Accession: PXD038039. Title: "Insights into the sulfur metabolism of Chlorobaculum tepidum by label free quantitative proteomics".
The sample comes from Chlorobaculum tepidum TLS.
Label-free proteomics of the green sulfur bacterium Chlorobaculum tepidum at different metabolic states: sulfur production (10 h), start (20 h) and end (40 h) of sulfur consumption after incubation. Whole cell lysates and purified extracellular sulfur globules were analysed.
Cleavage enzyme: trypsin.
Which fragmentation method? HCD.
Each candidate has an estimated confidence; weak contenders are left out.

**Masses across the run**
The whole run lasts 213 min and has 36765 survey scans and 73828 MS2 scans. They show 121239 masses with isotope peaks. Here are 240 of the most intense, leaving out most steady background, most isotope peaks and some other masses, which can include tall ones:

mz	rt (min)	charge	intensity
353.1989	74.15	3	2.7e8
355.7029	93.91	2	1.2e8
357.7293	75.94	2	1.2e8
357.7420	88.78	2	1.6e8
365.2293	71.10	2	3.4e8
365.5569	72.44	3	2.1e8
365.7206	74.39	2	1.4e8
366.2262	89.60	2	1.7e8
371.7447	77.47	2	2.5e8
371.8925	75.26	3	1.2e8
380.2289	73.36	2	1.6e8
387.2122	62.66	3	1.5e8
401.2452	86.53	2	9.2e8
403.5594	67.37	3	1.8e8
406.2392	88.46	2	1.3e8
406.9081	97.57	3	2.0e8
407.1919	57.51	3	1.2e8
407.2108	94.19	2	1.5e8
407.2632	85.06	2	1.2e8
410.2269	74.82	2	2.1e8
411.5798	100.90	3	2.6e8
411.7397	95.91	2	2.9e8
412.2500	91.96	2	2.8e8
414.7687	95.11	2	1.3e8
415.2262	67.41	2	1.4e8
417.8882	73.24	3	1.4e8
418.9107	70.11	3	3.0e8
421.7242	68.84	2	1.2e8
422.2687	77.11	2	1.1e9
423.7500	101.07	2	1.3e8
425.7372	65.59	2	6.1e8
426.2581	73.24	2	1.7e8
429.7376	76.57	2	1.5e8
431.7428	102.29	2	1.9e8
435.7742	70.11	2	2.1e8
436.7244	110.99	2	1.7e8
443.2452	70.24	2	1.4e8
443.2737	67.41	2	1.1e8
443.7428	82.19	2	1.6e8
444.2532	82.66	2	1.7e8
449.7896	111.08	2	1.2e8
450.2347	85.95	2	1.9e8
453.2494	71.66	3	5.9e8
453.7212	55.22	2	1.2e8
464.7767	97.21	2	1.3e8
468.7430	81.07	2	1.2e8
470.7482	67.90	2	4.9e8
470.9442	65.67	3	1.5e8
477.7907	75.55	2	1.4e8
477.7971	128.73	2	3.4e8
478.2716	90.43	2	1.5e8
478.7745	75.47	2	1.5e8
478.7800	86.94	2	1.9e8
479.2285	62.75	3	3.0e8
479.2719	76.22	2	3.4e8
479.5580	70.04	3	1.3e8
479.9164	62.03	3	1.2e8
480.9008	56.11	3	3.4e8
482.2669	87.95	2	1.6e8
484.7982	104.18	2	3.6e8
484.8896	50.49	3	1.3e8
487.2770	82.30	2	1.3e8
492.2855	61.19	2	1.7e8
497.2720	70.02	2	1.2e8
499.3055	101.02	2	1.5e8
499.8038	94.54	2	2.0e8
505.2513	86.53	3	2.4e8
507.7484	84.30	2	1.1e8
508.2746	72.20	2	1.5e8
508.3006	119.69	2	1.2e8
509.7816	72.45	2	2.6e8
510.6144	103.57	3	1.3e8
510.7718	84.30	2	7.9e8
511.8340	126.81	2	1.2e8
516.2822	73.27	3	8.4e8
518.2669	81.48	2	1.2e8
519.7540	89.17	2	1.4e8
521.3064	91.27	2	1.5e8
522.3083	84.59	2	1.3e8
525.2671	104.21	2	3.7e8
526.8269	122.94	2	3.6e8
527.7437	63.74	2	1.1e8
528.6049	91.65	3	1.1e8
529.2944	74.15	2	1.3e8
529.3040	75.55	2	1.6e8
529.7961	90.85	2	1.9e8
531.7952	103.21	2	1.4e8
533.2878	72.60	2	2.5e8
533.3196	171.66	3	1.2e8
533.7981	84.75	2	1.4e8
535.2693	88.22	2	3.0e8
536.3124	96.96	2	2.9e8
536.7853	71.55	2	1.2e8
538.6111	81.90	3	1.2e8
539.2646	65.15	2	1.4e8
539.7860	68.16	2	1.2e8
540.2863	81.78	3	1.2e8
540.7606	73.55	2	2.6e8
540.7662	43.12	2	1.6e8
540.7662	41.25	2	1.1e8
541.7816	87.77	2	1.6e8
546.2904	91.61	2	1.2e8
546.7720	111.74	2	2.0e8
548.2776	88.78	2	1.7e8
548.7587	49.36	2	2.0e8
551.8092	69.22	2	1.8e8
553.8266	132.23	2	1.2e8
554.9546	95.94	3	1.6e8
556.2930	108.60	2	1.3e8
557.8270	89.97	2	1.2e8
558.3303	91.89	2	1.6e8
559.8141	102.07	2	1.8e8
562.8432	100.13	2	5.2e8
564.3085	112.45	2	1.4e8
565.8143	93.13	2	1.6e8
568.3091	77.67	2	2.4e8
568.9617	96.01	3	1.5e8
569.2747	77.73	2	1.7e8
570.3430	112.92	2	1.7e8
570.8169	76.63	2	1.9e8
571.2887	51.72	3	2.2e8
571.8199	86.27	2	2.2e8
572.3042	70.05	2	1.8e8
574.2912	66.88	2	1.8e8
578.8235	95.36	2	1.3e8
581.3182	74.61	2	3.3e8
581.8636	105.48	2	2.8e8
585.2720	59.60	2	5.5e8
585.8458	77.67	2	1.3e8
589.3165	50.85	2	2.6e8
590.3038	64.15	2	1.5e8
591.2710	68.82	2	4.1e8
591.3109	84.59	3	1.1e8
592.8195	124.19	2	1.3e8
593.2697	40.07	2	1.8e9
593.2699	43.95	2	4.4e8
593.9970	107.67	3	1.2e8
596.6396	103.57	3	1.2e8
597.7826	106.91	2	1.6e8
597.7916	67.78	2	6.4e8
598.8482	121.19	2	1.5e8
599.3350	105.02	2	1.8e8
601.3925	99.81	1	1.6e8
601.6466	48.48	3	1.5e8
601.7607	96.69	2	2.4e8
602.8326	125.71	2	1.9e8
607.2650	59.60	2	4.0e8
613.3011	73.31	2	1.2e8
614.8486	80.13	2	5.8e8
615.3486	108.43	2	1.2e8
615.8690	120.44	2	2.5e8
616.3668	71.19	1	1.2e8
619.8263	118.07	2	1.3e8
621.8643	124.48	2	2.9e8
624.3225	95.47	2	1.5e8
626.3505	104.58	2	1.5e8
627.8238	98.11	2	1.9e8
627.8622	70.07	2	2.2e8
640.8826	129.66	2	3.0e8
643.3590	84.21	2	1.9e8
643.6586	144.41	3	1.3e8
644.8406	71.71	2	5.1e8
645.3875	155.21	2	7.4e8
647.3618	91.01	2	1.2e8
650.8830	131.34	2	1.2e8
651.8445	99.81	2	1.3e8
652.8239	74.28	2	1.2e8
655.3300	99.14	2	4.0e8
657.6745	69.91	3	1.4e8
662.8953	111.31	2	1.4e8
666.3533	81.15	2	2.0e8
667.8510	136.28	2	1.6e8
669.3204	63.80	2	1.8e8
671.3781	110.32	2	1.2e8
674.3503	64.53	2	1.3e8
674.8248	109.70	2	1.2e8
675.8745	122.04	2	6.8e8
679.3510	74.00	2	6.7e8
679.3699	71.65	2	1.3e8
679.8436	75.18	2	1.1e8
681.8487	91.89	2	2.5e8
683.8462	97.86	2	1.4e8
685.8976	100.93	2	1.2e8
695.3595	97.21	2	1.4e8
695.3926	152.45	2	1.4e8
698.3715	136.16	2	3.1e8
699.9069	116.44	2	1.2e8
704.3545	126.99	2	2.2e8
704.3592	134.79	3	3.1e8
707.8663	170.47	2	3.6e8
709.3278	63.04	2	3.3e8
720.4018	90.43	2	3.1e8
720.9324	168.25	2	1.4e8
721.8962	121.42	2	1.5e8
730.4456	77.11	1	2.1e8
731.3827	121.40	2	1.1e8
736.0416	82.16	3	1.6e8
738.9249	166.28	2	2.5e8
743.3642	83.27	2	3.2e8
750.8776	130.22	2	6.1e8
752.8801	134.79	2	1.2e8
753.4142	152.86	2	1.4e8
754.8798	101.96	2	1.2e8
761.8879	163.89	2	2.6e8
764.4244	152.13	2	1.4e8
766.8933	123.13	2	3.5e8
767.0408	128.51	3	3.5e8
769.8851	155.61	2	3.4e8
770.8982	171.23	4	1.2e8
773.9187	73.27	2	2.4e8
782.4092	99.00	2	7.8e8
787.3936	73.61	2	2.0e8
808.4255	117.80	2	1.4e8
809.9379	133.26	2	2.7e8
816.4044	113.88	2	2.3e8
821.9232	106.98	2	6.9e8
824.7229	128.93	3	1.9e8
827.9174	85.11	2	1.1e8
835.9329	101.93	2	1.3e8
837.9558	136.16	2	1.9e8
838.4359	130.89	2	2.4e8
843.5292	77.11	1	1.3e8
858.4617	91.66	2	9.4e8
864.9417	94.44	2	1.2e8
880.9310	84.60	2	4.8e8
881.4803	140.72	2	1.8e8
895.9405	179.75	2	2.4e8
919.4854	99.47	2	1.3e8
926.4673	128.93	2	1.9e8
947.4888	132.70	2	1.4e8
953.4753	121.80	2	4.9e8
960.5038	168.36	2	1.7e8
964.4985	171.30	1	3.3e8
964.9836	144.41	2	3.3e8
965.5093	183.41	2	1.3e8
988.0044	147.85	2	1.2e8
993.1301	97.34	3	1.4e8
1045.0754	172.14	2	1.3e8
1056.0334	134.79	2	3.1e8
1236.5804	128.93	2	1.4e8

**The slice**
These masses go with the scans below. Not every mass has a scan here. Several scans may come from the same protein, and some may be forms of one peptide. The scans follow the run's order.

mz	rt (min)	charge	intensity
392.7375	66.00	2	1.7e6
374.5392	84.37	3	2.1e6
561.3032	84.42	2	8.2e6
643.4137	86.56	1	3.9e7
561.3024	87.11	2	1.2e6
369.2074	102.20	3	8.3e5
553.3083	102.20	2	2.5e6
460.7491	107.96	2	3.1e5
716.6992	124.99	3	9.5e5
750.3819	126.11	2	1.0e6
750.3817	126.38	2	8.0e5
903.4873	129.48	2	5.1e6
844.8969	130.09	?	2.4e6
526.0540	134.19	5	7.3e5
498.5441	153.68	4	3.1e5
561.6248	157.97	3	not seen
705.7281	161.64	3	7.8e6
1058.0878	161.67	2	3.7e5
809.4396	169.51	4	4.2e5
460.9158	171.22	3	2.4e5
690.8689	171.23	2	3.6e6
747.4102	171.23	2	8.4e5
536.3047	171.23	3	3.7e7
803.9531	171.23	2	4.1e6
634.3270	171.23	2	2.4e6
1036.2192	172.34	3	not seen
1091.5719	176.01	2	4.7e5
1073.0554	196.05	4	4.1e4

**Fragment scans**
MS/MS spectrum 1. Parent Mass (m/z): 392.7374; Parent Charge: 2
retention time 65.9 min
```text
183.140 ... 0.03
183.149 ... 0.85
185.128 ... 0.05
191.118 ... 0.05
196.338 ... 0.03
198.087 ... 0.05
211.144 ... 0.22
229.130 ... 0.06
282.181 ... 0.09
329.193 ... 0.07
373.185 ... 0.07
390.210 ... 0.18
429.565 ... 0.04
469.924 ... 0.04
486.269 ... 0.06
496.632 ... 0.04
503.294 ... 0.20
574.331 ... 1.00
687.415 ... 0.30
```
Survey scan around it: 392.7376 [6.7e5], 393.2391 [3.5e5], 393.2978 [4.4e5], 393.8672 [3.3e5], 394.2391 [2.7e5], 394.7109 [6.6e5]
Assignment: PIAIGSAR, very high, 99%
Annotated peaks: {"y(4)": 390.210, "y(5)": 503.294, "y(6)": 574.331, "y(7)": 687.415, "b(2)": 211.144, "b(3)": 282.181, "y(2)-NH3": 229.130, "y(4)-NH3": 373.185, "y(5)-NH3": 486.269, "a(2)": 183.149, "int(IA)": 185.128}

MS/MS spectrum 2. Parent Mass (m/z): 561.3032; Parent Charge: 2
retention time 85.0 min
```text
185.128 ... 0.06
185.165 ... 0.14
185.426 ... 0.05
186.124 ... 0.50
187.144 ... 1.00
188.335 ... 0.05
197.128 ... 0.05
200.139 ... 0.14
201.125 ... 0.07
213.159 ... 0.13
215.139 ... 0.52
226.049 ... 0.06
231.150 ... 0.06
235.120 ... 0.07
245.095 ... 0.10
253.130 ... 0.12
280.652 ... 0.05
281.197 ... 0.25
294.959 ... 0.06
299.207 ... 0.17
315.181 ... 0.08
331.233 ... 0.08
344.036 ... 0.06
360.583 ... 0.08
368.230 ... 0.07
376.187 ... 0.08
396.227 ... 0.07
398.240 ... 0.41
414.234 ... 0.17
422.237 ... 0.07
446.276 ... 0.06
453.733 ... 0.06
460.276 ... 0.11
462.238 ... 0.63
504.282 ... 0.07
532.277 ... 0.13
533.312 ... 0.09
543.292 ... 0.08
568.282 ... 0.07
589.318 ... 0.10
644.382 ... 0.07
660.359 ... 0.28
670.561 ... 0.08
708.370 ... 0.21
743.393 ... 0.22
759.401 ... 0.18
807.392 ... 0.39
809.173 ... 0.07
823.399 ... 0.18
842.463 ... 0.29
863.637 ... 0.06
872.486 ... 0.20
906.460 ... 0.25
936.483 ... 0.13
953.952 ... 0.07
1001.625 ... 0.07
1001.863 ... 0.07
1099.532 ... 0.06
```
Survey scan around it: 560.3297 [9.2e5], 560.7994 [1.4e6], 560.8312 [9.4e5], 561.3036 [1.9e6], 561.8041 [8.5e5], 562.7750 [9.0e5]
Assignment: GKLDFVPM(+15.99)AK, high, 90%
Annotated peaks: {"y(4)": 462.238, "y(6)": 708.370, "y(7)": 823.399, "y(8)": 936.483, "b(2)": 186.124, "b(3)": 299.207, "b(4)": 414.234, "y(2)-H2O": 200.139, "y(2)-NH3": 201.125, "y(4)-CH4SO": 398.240, "y(7)-CH4SO": 759.401, "y(8)-CH4SO": 872.486, "b(3)-H2O": 281.197, "b(4)-H2O": 396.227, "b(5)-H2O": 543.292, "int(LDF)": 376.187, "int(KLDF)": 504.282}
Likely also present: TLVM(+15.99)AEEALK/2 at m/z 560.80, with b(2) 215.139, y(3) 331.233, y(4) 460.276, b(5) 532.277, y(5) 589.318, y(6) 660.359, y(7) 807.392, y(8) 906.460

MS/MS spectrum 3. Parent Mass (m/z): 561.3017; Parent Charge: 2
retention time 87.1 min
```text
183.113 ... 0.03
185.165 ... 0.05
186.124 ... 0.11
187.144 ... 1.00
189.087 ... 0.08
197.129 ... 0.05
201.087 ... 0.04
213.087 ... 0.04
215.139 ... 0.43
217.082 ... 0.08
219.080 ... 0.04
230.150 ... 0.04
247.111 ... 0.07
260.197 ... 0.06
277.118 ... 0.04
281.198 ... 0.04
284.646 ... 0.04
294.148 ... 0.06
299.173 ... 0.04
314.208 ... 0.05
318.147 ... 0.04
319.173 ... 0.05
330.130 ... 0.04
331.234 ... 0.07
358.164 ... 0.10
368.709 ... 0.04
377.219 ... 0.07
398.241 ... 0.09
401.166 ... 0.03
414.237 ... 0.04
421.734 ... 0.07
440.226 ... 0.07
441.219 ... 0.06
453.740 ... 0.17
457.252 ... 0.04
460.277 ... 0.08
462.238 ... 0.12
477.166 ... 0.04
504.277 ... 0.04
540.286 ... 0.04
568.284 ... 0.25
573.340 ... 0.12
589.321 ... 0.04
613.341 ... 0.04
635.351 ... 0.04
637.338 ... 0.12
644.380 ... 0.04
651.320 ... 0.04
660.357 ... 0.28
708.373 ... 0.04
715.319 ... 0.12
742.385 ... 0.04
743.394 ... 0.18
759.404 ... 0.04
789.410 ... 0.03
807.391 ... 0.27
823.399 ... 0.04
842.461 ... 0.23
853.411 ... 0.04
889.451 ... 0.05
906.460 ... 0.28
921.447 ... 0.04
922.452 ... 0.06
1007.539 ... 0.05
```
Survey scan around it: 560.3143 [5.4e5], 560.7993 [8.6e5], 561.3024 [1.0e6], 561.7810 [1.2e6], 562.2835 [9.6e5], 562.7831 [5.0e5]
Assignment: TLVM(+15.99)AEEALK selected as M+1, high, 90%
Annotated peaks: {"y(2)": 260.197, "y(3)": 331.234, "y(4)": 460.277, "y(5)": 589.321, "y(6)": 660.357, "y(7)": 807.391, "y(8)": 906.460, "b(2)": 215.139, "b(3)": 314.208, "y(7)-CH4SO": 743.394, "y(8)-CH4SO": 842.461, "b(2)-H2O": 197.129, "a(2)": 187.144, "int(AE)": 201.087, "int(M(+15.99)A)": 219.080, "int(VM(+15.99))": 247.111, "int(VM(+15.99)A)": 318.147, "int(AEE)": 330.130, "int(AEEA)": 401.166, "int(M(+15.99)AEE)": 477.166}

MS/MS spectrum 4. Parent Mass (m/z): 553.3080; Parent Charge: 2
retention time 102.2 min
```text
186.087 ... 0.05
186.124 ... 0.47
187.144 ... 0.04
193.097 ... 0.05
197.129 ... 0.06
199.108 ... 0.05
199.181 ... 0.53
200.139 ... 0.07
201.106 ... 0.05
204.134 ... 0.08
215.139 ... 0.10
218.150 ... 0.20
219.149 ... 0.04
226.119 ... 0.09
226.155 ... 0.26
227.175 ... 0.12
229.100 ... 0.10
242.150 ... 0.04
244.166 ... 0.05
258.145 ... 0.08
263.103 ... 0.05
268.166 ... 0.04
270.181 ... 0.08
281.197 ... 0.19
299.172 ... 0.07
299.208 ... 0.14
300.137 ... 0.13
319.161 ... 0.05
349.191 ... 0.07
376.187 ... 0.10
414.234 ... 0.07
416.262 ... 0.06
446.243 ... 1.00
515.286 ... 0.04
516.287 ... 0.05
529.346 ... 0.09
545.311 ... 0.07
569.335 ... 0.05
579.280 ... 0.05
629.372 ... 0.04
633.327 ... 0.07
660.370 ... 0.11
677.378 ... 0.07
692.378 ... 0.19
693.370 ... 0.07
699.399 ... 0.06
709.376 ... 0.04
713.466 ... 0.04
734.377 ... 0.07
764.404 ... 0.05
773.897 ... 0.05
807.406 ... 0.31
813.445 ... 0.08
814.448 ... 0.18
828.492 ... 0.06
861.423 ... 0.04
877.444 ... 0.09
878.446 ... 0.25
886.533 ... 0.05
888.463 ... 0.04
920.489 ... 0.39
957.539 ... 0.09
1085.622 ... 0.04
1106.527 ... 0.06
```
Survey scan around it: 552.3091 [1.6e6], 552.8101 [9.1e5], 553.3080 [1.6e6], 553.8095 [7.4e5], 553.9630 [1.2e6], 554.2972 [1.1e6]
Compared with scan 2, the neutral mass is about 15.99 Da lighter. Shared peaks include that scan's b(2), b(3) and b(4). Moved by the same mass: that scan's y(4) to 446.243, y(6) to 692.378, y(7) to 807.406, y(8) to 920.489.
Assignment: GKLDFVPMAK, very high, 99%
Annotated peaks: {"y(2)": 218.150, "y(3)": 349.191, "y(4)": 446.243, "y(5)": 545.311, "y(6)": 692.378, "y(7)": 807.406, "y(8)": 920.489, "b(2)": 186.124, "b(3)": 299.208, "b(4)": 414.234, "b(6)": 660.370, "b(8)": 888.463, "y(2)-H2O": 200.139, "y(9)-NH3^2": 516.287, "b(3)-H2O": 281.197, "int(VP)": 197.129, "int(PM-CO)": 201.106, "int(PM)": 229.100, "int(DF)": 263.103, "int(PMA)": 300.137, "int(LDF)": 376.187}
Likely also present: IEGGM(+15.99)AKEDAILAAVR/3 at m/z 553.96, with y(4) 416.262, y(5) 529.346, y(7) 713.466, y(8) 828.492, y(9) 957.539

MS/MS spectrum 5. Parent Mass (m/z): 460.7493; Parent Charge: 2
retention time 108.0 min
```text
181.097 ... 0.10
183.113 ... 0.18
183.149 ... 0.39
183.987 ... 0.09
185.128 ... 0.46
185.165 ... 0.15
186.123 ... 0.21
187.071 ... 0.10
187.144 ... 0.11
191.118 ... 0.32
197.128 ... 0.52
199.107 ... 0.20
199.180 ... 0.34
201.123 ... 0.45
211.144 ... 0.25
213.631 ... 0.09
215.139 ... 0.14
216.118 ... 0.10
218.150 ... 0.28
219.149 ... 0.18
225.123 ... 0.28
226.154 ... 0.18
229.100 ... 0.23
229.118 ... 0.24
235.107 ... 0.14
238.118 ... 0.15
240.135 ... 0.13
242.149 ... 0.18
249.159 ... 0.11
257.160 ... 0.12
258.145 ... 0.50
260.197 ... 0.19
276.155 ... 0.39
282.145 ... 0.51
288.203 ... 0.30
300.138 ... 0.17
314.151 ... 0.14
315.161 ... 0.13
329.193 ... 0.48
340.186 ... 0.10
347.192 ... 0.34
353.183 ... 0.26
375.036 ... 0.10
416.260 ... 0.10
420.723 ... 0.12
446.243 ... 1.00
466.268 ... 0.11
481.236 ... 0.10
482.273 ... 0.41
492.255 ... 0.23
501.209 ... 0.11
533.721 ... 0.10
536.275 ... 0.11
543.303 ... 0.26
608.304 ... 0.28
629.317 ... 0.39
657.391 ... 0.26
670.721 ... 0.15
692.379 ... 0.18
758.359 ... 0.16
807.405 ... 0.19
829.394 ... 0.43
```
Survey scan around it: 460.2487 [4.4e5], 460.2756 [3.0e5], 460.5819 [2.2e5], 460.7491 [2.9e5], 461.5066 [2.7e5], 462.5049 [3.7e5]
Against scan 4, this peptide measures about 185.12 Da lighter. The peaks in common include that scan's y(2), y(4), y(6) and y(7). Moved by the same mass: that scan's b(4) to 229.118 (b(2) here).
Assignment: LDFVPMAK, moderate, 65%
Annotated peaks: {"y(2)": 218.150, "y(4)": 446.243, "y(6)": 692.379, "y(7)": 807.405, "b(2)": 229.118, "a(2)": 201.123}

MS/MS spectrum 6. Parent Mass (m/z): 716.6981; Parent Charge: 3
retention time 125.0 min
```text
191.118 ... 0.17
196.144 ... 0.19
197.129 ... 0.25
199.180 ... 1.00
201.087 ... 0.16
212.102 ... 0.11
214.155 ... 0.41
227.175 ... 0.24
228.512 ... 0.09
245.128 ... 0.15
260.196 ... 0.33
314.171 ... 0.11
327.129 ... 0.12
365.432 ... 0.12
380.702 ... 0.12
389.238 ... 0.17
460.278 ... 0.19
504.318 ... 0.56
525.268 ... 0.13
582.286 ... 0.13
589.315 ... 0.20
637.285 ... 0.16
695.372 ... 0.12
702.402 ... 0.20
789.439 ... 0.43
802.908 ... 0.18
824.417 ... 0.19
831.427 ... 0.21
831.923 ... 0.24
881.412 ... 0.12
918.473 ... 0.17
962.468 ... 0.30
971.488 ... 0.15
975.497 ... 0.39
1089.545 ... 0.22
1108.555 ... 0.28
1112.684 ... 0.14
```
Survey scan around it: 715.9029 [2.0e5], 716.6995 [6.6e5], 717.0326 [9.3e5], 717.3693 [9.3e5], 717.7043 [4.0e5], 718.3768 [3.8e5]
Assignment: QIGKDGIEFANGESIEAELK, high, 90%
Annotated peaks: {"y(2)": 260.196, "y(3)": 389.238, "y(4)": 460.278, "y(5)": 589.315, "y(6)": 702.402, "y(7)": 789.439, "y(8)": 918.473, "y(9)": 975.497, "y(10)": 1089.545, "b(5)-NH3": 525.268, "b(6)-NH3": 582.286, "b(7)-NH3": 695.372, "b(8)-NH3": 824.417, "b(9)-NH3": 971.488, "a(2)": 214.155, "int(EA)": 201.087, "int(IEA)": 314.171}

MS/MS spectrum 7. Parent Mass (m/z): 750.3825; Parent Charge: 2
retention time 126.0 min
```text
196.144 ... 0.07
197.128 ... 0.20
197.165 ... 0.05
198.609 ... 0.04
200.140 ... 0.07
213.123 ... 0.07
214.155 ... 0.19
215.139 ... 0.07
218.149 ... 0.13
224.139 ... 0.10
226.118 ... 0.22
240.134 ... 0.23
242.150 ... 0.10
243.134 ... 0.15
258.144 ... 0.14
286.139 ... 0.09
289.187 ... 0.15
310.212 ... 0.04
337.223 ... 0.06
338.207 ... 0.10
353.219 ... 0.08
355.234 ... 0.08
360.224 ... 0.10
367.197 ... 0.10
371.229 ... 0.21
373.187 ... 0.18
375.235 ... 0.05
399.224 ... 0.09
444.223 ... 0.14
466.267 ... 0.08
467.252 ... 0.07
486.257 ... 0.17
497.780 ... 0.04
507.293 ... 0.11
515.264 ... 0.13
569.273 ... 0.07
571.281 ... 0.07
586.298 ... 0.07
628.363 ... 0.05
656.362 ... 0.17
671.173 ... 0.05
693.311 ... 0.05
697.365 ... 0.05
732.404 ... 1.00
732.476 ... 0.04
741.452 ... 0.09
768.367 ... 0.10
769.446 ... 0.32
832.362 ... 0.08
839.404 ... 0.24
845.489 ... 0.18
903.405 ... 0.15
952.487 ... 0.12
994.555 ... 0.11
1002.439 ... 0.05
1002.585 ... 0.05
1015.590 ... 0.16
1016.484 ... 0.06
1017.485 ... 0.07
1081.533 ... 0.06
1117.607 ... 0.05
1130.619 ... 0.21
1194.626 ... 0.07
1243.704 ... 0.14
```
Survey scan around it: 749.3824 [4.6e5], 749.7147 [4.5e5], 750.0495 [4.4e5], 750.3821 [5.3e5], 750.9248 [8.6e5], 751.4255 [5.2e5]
Assignment: QLLEIAGGM(+15.99)GFGYK, very high, 99%
Annotated peaks: {"y(3)": 367.197, "y(5)": 571.281, "y(8)": 832.362, "y(9)": 903.405, "y(10)": 1016.484, "b(2)": 242.150, "b(3)": 355.234, "y(8)-CH4SO": 768.367, "y(9)-CH4SO": 839.404, "y(10)-CH4SO": 952.487, "y(11)-CH4SO": 1081.533, "b(2)-H2O": 224.139, "b(3)-H2O": 337.223, "b(3)-NH3": 338.207, "b(4)-H2O": 466.267, "b(4)-NH3": 467.252, "a(2)": 214.155, "y(10)+i": 1017.485}
Likely also present: KEIDGLIPQFAAAK/2 at m/z 750.92, with y(2) 218.149, b(2) 258.144, y(3) 289.187, y(4) 360.224, b(3) 371.229, b(4) 486.257, y(5) 507.293, b(6) 656.362, y(7) 732.404, b(7) 769.446, y(8) 845.489, b(9) 994.555, y(10) 1015.590, y(11) 1130.619, y(12) 1243.704

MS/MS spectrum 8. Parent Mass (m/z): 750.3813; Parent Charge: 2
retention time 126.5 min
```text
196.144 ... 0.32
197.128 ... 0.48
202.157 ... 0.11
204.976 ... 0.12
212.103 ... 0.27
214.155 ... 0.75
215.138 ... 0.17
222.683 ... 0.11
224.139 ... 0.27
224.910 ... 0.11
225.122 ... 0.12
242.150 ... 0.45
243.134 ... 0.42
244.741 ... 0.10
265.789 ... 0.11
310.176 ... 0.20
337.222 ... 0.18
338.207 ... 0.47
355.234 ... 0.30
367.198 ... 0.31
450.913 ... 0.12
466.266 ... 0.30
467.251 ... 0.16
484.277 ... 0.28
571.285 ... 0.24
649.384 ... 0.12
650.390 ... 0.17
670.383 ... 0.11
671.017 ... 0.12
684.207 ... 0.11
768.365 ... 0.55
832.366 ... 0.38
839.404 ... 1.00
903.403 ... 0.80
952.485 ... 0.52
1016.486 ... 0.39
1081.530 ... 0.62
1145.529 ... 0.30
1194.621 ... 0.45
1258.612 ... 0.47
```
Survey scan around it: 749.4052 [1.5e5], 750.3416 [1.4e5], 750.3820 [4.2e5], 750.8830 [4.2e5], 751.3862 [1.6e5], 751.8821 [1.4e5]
Same precursor as scan 7. Shared peaks include that scan's b(2), b(3), y(3), y(5), y(8), y(9) and y(10).
Assignment: QLLEIAGGM(+15.99)GFGYK, very high, 99%
Annotated peaks: {"y(2)": 310.176, "y(3)": 367.198, "y(5)": 571.285, "y(8)": 832.366, "y(9)": 903.403, "y(10)": 1016.486, "y(11)": 1145.529, "y(12)": 1258.612, "b(2)": 242.150, "b(3)": 355.234, "b(4)": 484.277, "y(8)-CH4SO": 768.365, "y(9)-CH4SO": 839.404, "y(10)-CH4SO": 952.485, "y(11)-CH4SO": 1081.530, "y(12)-CH4SO": 1194.621, "b(2)-H2O": 224.139, "b(2)-NH3": 225.122, "b(3)-H2O": 337.222, "b(3)-NH3": 338.207, "b(4)-H2O": 466.266, "b(4)-NH3": 467.251, "b(6)-H2O": 650.390, "a(2)": 214.155, "int(LE-CO)": 215.138, "int(LE)": 243.134}

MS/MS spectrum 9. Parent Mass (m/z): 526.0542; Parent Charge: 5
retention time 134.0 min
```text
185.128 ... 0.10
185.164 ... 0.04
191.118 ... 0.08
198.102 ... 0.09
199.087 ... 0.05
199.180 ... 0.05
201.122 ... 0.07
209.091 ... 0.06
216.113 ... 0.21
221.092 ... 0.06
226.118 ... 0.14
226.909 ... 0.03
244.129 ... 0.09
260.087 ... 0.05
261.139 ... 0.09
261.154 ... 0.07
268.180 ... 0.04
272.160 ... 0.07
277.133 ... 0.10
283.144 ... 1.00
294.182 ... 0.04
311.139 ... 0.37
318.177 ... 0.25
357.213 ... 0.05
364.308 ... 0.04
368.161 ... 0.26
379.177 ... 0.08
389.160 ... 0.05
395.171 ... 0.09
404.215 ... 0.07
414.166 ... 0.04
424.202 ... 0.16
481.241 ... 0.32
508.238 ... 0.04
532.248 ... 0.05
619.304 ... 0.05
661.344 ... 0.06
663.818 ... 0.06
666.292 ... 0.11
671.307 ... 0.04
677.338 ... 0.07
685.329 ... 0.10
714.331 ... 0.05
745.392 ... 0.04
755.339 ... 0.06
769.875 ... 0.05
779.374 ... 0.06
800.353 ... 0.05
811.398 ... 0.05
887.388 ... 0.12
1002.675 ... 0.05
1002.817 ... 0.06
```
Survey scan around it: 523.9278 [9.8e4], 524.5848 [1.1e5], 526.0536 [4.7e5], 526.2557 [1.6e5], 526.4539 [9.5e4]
Assignment: LAFDKIDGFAEHGHTVSDGFYGNK selected as M+1, high, 90%
Annotated peaks: {"y(2)": 261.154, "y(3)": 318.177, "y(4)": 481.241, "y(6)": 685.329, "y(7)": 800.353, "y(8)": 887.388, "b(2)": 185.128, "b(14)^2": 769.875, "y(2)-NH3": 244.129, "b(15)-H2O^2": 811.398, "int(SDG)": 260.087, "int(DKI)": 357.213, "int(GFY)": 368.161}

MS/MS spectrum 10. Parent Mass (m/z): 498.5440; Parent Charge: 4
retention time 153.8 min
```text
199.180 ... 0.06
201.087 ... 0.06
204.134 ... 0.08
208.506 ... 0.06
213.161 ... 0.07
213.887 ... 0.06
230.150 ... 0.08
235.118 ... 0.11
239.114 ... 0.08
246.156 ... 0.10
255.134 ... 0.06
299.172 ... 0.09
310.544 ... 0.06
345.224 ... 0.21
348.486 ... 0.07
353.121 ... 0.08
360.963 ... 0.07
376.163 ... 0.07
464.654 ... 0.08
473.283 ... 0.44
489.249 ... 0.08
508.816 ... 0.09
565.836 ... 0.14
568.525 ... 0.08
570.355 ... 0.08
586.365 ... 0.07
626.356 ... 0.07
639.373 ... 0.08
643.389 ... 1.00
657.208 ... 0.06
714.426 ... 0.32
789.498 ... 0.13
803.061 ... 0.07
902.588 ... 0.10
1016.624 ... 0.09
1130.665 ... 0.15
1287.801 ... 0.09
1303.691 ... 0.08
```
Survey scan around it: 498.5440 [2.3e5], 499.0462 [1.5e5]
Assignment: TKPHVLILGGNFAGLQVAR, very high, 99%
Annotated peaks: {"y(2)": 246.156, "y(3)": 345.224, "y(4)": 473.283, "y(5)": 586.365, "y(6)": 643.389, "y(7)": 714.426, "b(2)": 230.150, "b(7)": 789.498, "b(8)": 902.588, "b(10)": 1016.624, "b(10)^2": 508.816, "b(11)": 1130.665, "b(11)^2": 565.836, "b(12)^2": 639.373, "y(6)-NH3": 626.356, "int(VL)": 213.161, "int(PH)": 235.118, "int(GLQ)": 299.172, "int(GGNF)": 376.163}

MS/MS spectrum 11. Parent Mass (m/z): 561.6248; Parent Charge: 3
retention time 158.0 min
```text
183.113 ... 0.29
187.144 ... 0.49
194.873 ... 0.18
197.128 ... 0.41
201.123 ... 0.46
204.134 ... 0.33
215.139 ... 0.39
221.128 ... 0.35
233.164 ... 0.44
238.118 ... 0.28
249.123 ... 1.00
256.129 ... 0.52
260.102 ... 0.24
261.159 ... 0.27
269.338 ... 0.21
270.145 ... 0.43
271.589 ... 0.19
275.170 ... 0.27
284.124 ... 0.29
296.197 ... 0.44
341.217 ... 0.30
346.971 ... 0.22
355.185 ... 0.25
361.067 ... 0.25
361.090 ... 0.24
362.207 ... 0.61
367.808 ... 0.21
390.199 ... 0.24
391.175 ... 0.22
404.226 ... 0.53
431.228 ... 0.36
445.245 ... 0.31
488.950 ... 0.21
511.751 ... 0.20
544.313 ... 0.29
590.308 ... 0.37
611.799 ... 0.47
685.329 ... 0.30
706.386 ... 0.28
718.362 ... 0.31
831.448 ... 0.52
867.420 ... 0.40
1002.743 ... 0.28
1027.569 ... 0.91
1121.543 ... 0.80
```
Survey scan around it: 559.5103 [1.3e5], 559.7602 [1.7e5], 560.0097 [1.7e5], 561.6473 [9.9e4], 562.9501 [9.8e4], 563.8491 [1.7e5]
Assignment: VTIFTPADLIAEDAGK and a sodium ion in place of a proton (+21.982 Da), position not fixed by the fragments, high, 90%
Annotated peaks: {"y(2)": 204.134, "y(3)": 275.170, "y(4)": 390.199, "y(11)": 1121.543, "y(12)^2": 611.799, "y(13)^2": 685.329, "b(2)": 201.123, "b(8)": 867.420, "b(2)-H2O": 183.113, "b(3)-H2O": 296.197, "b(5)-H2O": 544.313, "int(TPA)": 270.145, "int(TIF)": 362.207}

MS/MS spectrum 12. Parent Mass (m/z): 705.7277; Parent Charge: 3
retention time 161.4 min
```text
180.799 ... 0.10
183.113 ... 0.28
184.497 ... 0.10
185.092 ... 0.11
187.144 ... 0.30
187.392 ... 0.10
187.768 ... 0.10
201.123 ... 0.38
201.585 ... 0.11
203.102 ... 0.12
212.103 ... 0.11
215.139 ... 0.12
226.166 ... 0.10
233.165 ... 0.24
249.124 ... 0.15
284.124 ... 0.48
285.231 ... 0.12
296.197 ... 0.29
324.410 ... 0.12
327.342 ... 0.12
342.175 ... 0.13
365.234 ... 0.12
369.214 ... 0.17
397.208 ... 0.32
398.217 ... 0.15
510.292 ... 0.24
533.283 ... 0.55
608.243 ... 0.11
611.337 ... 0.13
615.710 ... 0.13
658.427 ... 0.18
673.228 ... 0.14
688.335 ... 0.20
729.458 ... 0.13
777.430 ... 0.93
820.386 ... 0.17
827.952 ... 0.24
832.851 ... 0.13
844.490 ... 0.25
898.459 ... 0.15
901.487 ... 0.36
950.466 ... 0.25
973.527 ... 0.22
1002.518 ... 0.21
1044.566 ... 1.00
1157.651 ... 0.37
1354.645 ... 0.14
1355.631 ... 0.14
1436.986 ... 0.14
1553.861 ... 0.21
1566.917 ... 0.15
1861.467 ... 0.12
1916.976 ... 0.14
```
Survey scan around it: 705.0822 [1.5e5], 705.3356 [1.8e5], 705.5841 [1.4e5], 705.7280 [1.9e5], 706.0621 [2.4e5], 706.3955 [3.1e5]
Compared with scan 11, this peptide measures about 432.31 Da heavier. The peaks in common include scan 11's b(2). Shifted by that mass, divided by the ion's charge: scan 11's y(11) to 1553.861 (y(15) here), y(12)^2 to 827.952 (y(16)^2 here), y(13)^2 to 901.487 (y(17)^2 here).
Assignment: VTIFTPADLIAEDAGKNIVK, very high, 99%
Annotated peaks: {"y(6)": 658.427, "y(7)": 729.458, "y(7)^2": 365.234, "y(8)": 844.490, "y(9)": 973.527, "y(10)": 1044.566, "y(11)": 1157.651, "y(15)": 1553.861, "y(15)^2": 777.430, "y(16)^2": 827.952, "y(17)^2": 901.487, "b(2)": 201.123, "b(2)-H2O": 183.113, "b(3)-H2O": 296.197, "int(TI-CO)": 187.144, "int(TI)": 215.139, "int(FT)": 249.124, "int(PAD)": 284.124, "int(PADL)": 397.208, "int(PADLI)": 510.292}

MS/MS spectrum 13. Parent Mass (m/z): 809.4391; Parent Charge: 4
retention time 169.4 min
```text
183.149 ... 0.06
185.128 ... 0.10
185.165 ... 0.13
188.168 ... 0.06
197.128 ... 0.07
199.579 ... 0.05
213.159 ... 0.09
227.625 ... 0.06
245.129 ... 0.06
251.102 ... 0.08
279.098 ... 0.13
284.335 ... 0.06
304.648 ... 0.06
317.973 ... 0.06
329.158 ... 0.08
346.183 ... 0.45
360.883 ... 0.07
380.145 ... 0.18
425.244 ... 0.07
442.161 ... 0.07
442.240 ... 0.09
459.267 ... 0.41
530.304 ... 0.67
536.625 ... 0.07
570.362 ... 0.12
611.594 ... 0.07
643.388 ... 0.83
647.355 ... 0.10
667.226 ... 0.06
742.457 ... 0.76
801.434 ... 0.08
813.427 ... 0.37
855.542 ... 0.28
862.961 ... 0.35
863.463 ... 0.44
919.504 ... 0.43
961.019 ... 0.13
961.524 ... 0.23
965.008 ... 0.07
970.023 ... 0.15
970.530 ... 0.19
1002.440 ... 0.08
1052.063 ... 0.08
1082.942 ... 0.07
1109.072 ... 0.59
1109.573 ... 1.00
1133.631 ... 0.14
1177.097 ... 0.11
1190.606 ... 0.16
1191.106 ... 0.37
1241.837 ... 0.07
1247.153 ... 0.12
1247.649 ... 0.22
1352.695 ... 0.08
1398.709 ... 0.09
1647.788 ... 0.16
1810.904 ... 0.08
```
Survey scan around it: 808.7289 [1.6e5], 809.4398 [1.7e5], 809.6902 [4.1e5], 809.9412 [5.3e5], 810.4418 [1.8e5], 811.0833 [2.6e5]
Assignment: KVTIQPTERPGTTTDVLTYDYLVIALGNR, high, 90%
Annotated peaks: {"y(3)": 346.183, "y(4)": 459.267, "y(5)": 530.304, "y(6)": 643.388, "y(7)": 742.457, "y(8)": 855.542, "y(10)": 1133.631, "b(5)": 570.362, "b(15)^2": 813.427, "b(16)^2": 862.961, "b(17)^2": 919.504, "b(18)^2": 970.023, "b(20)^2": 1109.072, "b(21)^2": 1190.606, "b(22)^2": 1247.153, "y(3)-NH3": 329.158, "y(4)-NH3": 442.240, "b(18)-H2O^2": 961.019, "b(18)-NH3^2": 961.524, "int(IA)": 185.128, "int(VL-CO)": 185.165, "int(VL)": 213.159, "int(YD-CO)": 251.102, "int(YD)": 279.098, "int(TYD)": 380.145, "int(YDY)": 442.161, "b(16)^2+i": 863.463, "b(18)^2+i": 970.530, "b(20)^2+i": 1109.573, "b(21)^2+i": 1191.106, "b(22)^2+i": 1247.649}

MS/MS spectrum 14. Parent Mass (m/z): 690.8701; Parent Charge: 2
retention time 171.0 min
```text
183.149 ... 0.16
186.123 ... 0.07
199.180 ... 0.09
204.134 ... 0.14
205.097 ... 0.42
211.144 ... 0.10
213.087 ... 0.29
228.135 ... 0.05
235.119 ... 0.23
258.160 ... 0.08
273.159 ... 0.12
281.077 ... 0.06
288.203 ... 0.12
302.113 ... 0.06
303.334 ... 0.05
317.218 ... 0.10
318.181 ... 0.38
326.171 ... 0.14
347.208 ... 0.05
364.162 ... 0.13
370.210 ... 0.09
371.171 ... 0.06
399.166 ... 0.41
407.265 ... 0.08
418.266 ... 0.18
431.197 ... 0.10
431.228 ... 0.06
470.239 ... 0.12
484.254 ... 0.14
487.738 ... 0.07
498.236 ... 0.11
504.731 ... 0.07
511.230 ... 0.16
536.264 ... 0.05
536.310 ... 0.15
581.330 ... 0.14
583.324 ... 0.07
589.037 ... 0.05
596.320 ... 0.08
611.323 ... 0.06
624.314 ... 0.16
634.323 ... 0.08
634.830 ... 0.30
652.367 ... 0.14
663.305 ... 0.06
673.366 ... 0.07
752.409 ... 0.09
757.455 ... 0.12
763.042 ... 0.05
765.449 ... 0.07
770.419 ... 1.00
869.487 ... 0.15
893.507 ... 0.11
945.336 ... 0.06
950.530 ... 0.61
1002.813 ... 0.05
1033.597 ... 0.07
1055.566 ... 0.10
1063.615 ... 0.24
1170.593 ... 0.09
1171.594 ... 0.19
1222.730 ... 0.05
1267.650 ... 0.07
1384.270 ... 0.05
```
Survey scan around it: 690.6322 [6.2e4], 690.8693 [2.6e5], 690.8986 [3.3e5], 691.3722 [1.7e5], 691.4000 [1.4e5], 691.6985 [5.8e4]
Assignment: LPDWVPHEFLK, very high, 99%
Annotated peaks: {"y(3)": 407.265, "y(4)": 536.310, "y(5)": 673.366, "y(6)": 770.419, "y(7)": 869.487, "y(8)": 1055.566, "y(9)": 1170.593, "y(10)": 1267.650, "y(10)^2": 634.323, "b(2)": 211.144, "b(3)": 326.171, "b(5)": 611.323, "b(8)^2": 487.738, "y(6)-H2O": 752.409, "a(2)": 183.149, "a(5)": 583.324, "int(PHE)": 364.162, "int(PDW)": 399.166, "int(PDWV)": 498.236, "int(PHEF)": 511.230, "int(PHEFL)": 624.314}

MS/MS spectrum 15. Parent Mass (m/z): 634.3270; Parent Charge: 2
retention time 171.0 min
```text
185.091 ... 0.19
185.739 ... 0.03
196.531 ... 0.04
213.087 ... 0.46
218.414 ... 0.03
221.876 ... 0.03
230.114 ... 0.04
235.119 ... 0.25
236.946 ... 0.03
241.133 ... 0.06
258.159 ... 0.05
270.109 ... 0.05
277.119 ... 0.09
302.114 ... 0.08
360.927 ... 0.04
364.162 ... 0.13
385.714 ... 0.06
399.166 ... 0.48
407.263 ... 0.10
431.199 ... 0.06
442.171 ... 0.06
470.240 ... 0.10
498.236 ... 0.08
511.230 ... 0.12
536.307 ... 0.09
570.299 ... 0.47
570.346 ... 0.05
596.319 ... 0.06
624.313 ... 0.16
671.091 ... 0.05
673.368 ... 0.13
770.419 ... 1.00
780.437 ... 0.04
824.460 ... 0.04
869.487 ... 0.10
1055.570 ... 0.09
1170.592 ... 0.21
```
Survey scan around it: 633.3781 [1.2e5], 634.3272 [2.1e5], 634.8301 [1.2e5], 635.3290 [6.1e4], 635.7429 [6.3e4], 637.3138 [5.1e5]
Relative to scan 14, the neutral mass is about 113.09 Da lighter. The two peak together, so the shorter may have broken off the longer in the ion source. The peaks in common include scan 14's y(3), y(4), y(5), y(6), y(7), y(8) and y(9). Shifted by that mass, divided by the ion's charge: that scan's b(3) to 213.087 (b(2) here), b(5) to 498.236 (b(4) here), b(8)^2 to 431.199 (b(7)^2 here).
Assignment: PDWVPHEFLK, very high, 99%
Annotated peaks: {"y(3)": 407.263, "y(4)": 536.307, "y(5)": 673.368, "y(6)": 770.419, "y(6)^2": 385.714, "y(7)": 869.487, "y(8)": 1055.570, "y(9)": 1170.592, "b(2)": 213.087, "b(3)": 399.166, "b(4)": 498.236, "b(7)^2": 431.199, "a(2)": 185.091, "a(4)": 470.240, "int(PH)": 235.119, "int(EF)": 277.119, "int(DW)": 302.114, "int(PHE)": 364.162, "int(PHEF)": 511.230, "int(PHEFL)": 624.313}

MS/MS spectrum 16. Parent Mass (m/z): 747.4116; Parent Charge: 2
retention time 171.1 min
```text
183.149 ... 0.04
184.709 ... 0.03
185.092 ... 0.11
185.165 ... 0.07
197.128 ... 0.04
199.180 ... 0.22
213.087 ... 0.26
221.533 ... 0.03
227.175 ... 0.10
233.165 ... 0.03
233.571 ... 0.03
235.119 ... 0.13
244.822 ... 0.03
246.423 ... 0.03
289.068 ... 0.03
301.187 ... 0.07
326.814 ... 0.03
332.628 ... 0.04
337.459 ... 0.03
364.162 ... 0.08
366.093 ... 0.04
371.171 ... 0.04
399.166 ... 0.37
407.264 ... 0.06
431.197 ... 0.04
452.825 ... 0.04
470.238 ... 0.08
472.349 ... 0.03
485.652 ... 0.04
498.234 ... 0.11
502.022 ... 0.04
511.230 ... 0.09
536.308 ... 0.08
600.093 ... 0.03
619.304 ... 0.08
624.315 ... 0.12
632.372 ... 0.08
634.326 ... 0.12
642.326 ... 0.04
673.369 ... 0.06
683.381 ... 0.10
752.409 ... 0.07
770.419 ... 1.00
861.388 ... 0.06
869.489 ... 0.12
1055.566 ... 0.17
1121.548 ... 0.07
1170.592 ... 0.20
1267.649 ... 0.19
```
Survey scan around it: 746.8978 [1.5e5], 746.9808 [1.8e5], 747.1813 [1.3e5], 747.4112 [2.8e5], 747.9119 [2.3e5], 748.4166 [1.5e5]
Against scan 14, the neutral mass is about 113.08 Da heavier. The two peak together, so the shorter may have broken off the longer in the ion source. Shared peaks include scan 14's y(4), y(5), y(6), y(7), y(8), y(9), y(10) and y(10)^2.
Assignment: ILPDWVPHEFLK, very high, 99%
Annotated peaks: {"y(3)": 407.264, "y(4)": 536.308, "y(5)": 673.369, "y(6)": 770.419, "y(7)": 869.489, "y(8)": 1055.566, "y(9)": 1170.592, "y(10)": 1267.649, "y(10)^2": 634.326, "b(2)": 227.175, "y(6)-H2O": 752.409, "a(2)": 199.180, "int(PD-CO)": 185.092, "int(VP)": 197.128, "int(PD)": 213.087, "int(PH)": 235.119, "int(PHE)": 364.162, "int(PDW)": 399.166, "int(PDWV)": 498.234, "int(PHEF)": 511.230, "int(PHEFL)": 624.315}

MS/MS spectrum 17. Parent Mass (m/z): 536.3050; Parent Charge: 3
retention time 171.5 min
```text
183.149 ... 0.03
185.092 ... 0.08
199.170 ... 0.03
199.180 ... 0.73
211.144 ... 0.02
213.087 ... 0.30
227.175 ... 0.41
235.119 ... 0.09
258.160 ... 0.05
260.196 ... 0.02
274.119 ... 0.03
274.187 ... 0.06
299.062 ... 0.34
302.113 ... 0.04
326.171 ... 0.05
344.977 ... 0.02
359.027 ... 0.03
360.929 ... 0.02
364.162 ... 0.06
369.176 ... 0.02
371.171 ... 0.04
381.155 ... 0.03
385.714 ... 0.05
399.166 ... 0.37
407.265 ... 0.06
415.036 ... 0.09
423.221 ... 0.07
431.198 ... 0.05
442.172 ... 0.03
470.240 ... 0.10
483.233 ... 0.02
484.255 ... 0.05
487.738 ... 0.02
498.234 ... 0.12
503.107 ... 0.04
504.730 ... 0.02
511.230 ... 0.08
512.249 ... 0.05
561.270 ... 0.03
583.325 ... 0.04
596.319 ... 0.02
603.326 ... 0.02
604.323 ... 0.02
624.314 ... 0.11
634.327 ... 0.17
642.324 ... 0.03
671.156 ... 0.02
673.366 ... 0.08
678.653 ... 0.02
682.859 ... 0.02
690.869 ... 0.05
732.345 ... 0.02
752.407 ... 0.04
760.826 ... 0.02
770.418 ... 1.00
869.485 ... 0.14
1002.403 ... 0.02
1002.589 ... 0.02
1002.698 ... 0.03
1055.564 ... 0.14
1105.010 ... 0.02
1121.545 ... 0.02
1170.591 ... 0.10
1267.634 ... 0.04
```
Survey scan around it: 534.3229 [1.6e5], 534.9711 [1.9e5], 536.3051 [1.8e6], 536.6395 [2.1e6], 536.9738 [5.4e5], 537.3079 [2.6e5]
Compared with scan 16, this peptide measures about 113.08 Da heavier. The two peak together, so the shorter may have broken off the longer in the ion source. The peaks in common include scan 16's y(3), y(5), y(6), y(7), y(8), y(9), y(10) and y(10)^2.
Assignment: IILPDWVPHEFLK, very high, 99%
Annotated peaks: {"y(2)": 260.196, "y(3)": 407.265, "y(5)": 673.366, "y(6)": 770.418, "y(6)^2": 385.714, "y(7)": 869.485, "y(8)": 1055.564, "y(9)": 1170.591, "y(10)": 1267.634, "y(10)^2": 634.327, "y(10)^3": 423.221, "y(11)^2": 690.869, "b(2)": 227.175, "y(6)-H2O": 752.407, "a(2)": 199.180, "int(LP-CO)": 183.149, "int(PD-CO)": 185.092, "int(LP)": 211.144, "int(PD)": 213.087, "int(PH)": 235.119, "int(DW-CO)": 274.119, "int(DW)": 302.113, "int(LPD)": 326.171, "int(PHE)": 364.162, "int(PDW)": 399.166, "int(PDWV)": 498.234, "int(PHEF)": 511.230, "int(LPDW)": 512.249, "int(PHEFL)": 624.314, "int(PDWVPH)": 732.345}

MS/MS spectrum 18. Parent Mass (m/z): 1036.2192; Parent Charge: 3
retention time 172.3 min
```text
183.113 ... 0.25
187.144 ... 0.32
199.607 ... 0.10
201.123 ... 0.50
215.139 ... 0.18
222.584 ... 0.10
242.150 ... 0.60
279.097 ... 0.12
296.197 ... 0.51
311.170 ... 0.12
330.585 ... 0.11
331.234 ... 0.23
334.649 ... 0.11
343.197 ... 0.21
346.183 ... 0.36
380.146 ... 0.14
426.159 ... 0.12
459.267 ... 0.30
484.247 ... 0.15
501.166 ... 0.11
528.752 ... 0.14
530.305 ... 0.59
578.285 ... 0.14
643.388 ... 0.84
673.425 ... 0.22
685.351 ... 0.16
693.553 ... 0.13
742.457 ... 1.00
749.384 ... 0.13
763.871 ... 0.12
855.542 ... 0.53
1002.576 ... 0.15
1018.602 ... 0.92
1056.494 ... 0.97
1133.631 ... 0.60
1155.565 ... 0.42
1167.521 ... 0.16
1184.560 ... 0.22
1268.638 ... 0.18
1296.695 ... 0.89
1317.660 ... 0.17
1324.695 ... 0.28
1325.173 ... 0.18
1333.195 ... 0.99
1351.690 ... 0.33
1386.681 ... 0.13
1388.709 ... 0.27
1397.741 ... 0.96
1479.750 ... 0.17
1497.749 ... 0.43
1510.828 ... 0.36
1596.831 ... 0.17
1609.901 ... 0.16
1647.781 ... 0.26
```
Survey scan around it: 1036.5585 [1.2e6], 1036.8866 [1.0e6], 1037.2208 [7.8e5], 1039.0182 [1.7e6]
Against scan 13, the neutral mass is about 128.09 Da lighter. Recurring here: scan 13's y(3), y(4), y(5), y(6), y(7), y(8) and y(10). Moved by the same mass, divided by the ion's charge: scan 13's b(15)^2 to 749.384 (b(14)^2 here).
Assignment: VTIQPTERPGTTTDVLTYDYLVIALGNR, very high, 99%
Annotated peaks: {"y(3)": 346.183, "y(4)": 459.267, "y(5)": 530.305, "y(6)": 643.388, "y(7)": 742.457, "y(8)": 855.542, "y(9)": 1018.602, "y(10)": 1133.631, "y(11)": 1296.695, "y(12)": 1397.741, "y(13)": 1510.828, "y(14)": 1609.901, "y(24)^2": 1333.195, "b(2)": 201.123, "b(14)": 1497.749, "b(14)^2": 749.384, "b(15)": 1596.831, "b(24)^2": 1324.695, "y(25)-NH3^2": 1388.709, "b(2)-H2O": 183.113, "b(3)-H2O": 296.197, "b(14)-H2O": 1479.750, "int(TI-CO)": 187.144, "int(TI)": 215.139, "int(IQ)": 242.150, "int(YD)": 279.097, "int(TIQ)": 343.197, "int(TYD)": 380.146}

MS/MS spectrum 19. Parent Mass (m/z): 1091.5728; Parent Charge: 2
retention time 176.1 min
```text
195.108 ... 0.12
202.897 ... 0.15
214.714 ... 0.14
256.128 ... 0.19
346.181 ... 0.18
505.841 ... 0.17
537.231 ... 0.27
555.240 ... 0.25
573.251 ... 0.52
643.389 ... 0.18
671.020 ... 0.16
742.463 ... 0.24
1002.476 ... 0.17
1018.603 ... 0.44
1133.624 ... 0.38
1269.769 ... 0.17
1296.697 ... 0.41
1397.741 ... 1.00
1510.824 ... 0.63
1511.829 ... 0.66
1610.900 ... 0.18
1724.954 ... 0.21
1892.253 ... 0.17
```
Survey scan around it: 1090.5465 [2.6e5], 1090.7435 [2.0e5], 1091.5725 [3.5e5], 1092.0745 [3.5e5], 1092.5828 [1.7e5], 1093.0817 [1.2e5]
Relative to scan 18, this peptide measures about 924.50 Da lighter. The peaks in common include scan 18's y(3), y(6), y(7), y(9), y(10), y(11), y(12) and y(13). Shifted by that mass: scan 18's b(14) to 573.251 (b(6) here).
Assignment: PGTTTDVLTYDYLVIALGNR, very high, 99%
Annotated peaks: {"y(3)": 346.181, "y(6)": 643.389, "y(7)": 742.463, "y(9)": 1018.603, "y(10)": 1133.624, "y(11)": 1296.697, "y(12)": 1397.741, "y(13)": 1510.824, "b(3)": 256.128, "b(6)": 573.251, "b(6)-H2O": 555.240, "y(13)+i": 1511.829}

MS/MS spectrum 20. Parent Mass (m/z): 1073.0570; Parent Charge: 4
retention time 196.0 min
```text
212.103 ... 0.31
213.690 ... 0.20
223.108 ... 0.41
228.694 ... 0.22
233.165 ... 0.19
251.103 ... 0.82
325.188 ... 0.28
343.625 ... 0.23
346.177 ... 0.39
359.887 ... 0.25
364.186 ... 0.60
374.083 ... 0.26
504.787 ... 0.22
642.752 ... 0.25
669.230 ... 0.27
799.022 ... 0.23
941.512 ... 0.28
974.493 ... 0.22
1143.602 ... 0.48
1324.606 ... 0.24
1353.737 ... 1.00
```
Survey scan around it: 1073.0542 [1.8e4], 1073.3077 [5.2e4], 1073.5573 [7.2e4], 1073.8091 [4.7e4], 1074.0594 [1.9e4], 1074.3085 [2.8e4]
Assignment: SYLLFIPNILM(+15.99)EILENKNPDSSM(+15.99)QLPLAPVLDKDETR, low, 60%
Annotated peaks: {"y(10)": 1143.602, "y(12)": 1353.737, "b(2)": 251.103, "b(3)": 364.186, "b(3)-H2O": 346.177, "a(2)": 223.108, "int(PN)": 212.103, "int(IPN)": 325.188}

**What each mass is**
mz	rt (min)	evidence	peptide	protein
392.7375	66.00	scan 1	PIAIGSAR	Sulfide-quinone reductase, putative (Q8KE17)
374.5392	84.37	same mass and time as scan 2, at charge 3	GKLDFVPM(+15.99)AK	Sulfide-quinone reductase, putative (Q8KE17)
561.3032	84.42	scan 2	GKLDFVPM(+15.99)AK	Sulfide-quinone reductase, putative (Q8KE17)
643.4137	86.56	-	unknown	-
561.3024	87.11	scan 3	TLVM(+15.99)AEEALK selected as M+1	rpsB
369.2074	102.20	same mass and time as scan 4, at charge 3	GKLDFVPMAK	Sulfide-quinone reductase, putative (Q8KE17)
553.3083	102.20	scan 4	GKLDFVPMAK	Sulfide-quinone reductase, putative (Q8KE17)
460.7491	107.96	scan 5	LDFVPMAK (uncertain)	Sulfide-quinone reductase, putative (Q8KE17), if the peptide is right
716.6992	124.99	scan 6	QIGKDGIEFANGESIEAELK	Sulfide-quinone reductase, putative (Q8KE17)
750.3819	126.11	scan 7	QLLEIAGGM(+15.99)GFGYK	Sulfide-quinone reductase, putative (Q8KE17)
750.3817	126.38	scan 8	QLLEIAGGM(+15.99)GFGYK	Sulfide-quinone reductase, putative (Q8KE17)
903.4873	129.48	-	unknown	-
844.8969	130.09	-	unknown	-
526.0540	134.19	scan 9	LAFDKIDGFAEHGHTVSDGFYGNK selected as M+1	Sulfide-quinone reductase, putative (Q8KE17)
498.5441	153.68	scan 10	TKPHVLILGGNFAGLQVAR	Sulfide-quinone reductase, putative (Q8KE17)
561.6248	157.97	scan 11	VTIFTPADLIAEDAGK and a sodium ion in place of a proton (+21.982 Da), position not fixed by the fragments	Sulfide-quinone reductase, putative (Q8KE17)
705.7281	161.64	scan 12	VTIFTPADLIAEDAGKNIVK	Sulfide-quinone reductase, putative (Q8KE17)
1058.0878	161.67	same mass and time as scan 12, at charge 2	VTIFTPADLIAEDAGKNIVK	Sulfide-quinone reductase, putative (Q8KE17)
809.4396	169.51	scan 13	KVTIQPTERPGTTTDVLTYDYLVIALGNR	Sulfide-quinone reductase, putative (Q8KE17)
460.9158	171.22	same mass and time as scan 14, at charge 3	LPDWVPHEFLK	Sulfide-quinone reductase, putative (Q8KE17)
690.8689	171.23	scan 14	LPDWVPHEFLK	Sulfide-quinone reductase, putative (Q8KE17)
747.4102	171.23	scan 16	ILPDWVPHEFLK	Sulfide-quinone reductase, putative (Q8KE17)
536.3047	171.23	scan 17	IILPDWVPHEFLK	Sulfide-quinone reductase, putative (Q8KE17)
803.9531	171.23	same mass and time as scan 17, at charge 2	IILPDWVPHEFLK	Sulfide-quinone reductase, putative (Q8KE17)
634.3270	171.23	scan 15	PDWVPHEFLK	Sulfide-quinone reductase, putative (Q8KE17)
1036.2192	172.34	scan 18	VTIQPTERPGTTTDVLTYDYLVIALGNR	Sulfide-quinone reductase, putative (Q8KE17)
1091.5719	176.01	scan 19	PGTTTDVLTYDYLVIALGNR	Sulfide-quinone reductase, putative (Q8KE17)
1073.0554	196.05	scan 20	SYLLFIPNILM(+15.99)EILENKNPDSSM(+15.99)QLPLAPVLDKDETR (uncertain)	Sulfide-quinone reductase, putative (Q8KE17), if the peptide is right

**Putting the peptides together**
- Scans 1, 2, 4, 6, 7, 8, 9, 10, 11, 12, 13, 14, 15, 16, 17, 18 and 19: 15 peptides of Sulfide-quinone reductase, putative (CT0876, Q8KE17). These scans cover residues 3-21, 92-144, 158-165, 172-181, 210-243 and 251-283 of its 425 residues. Scans 5 and 20 may belong here too.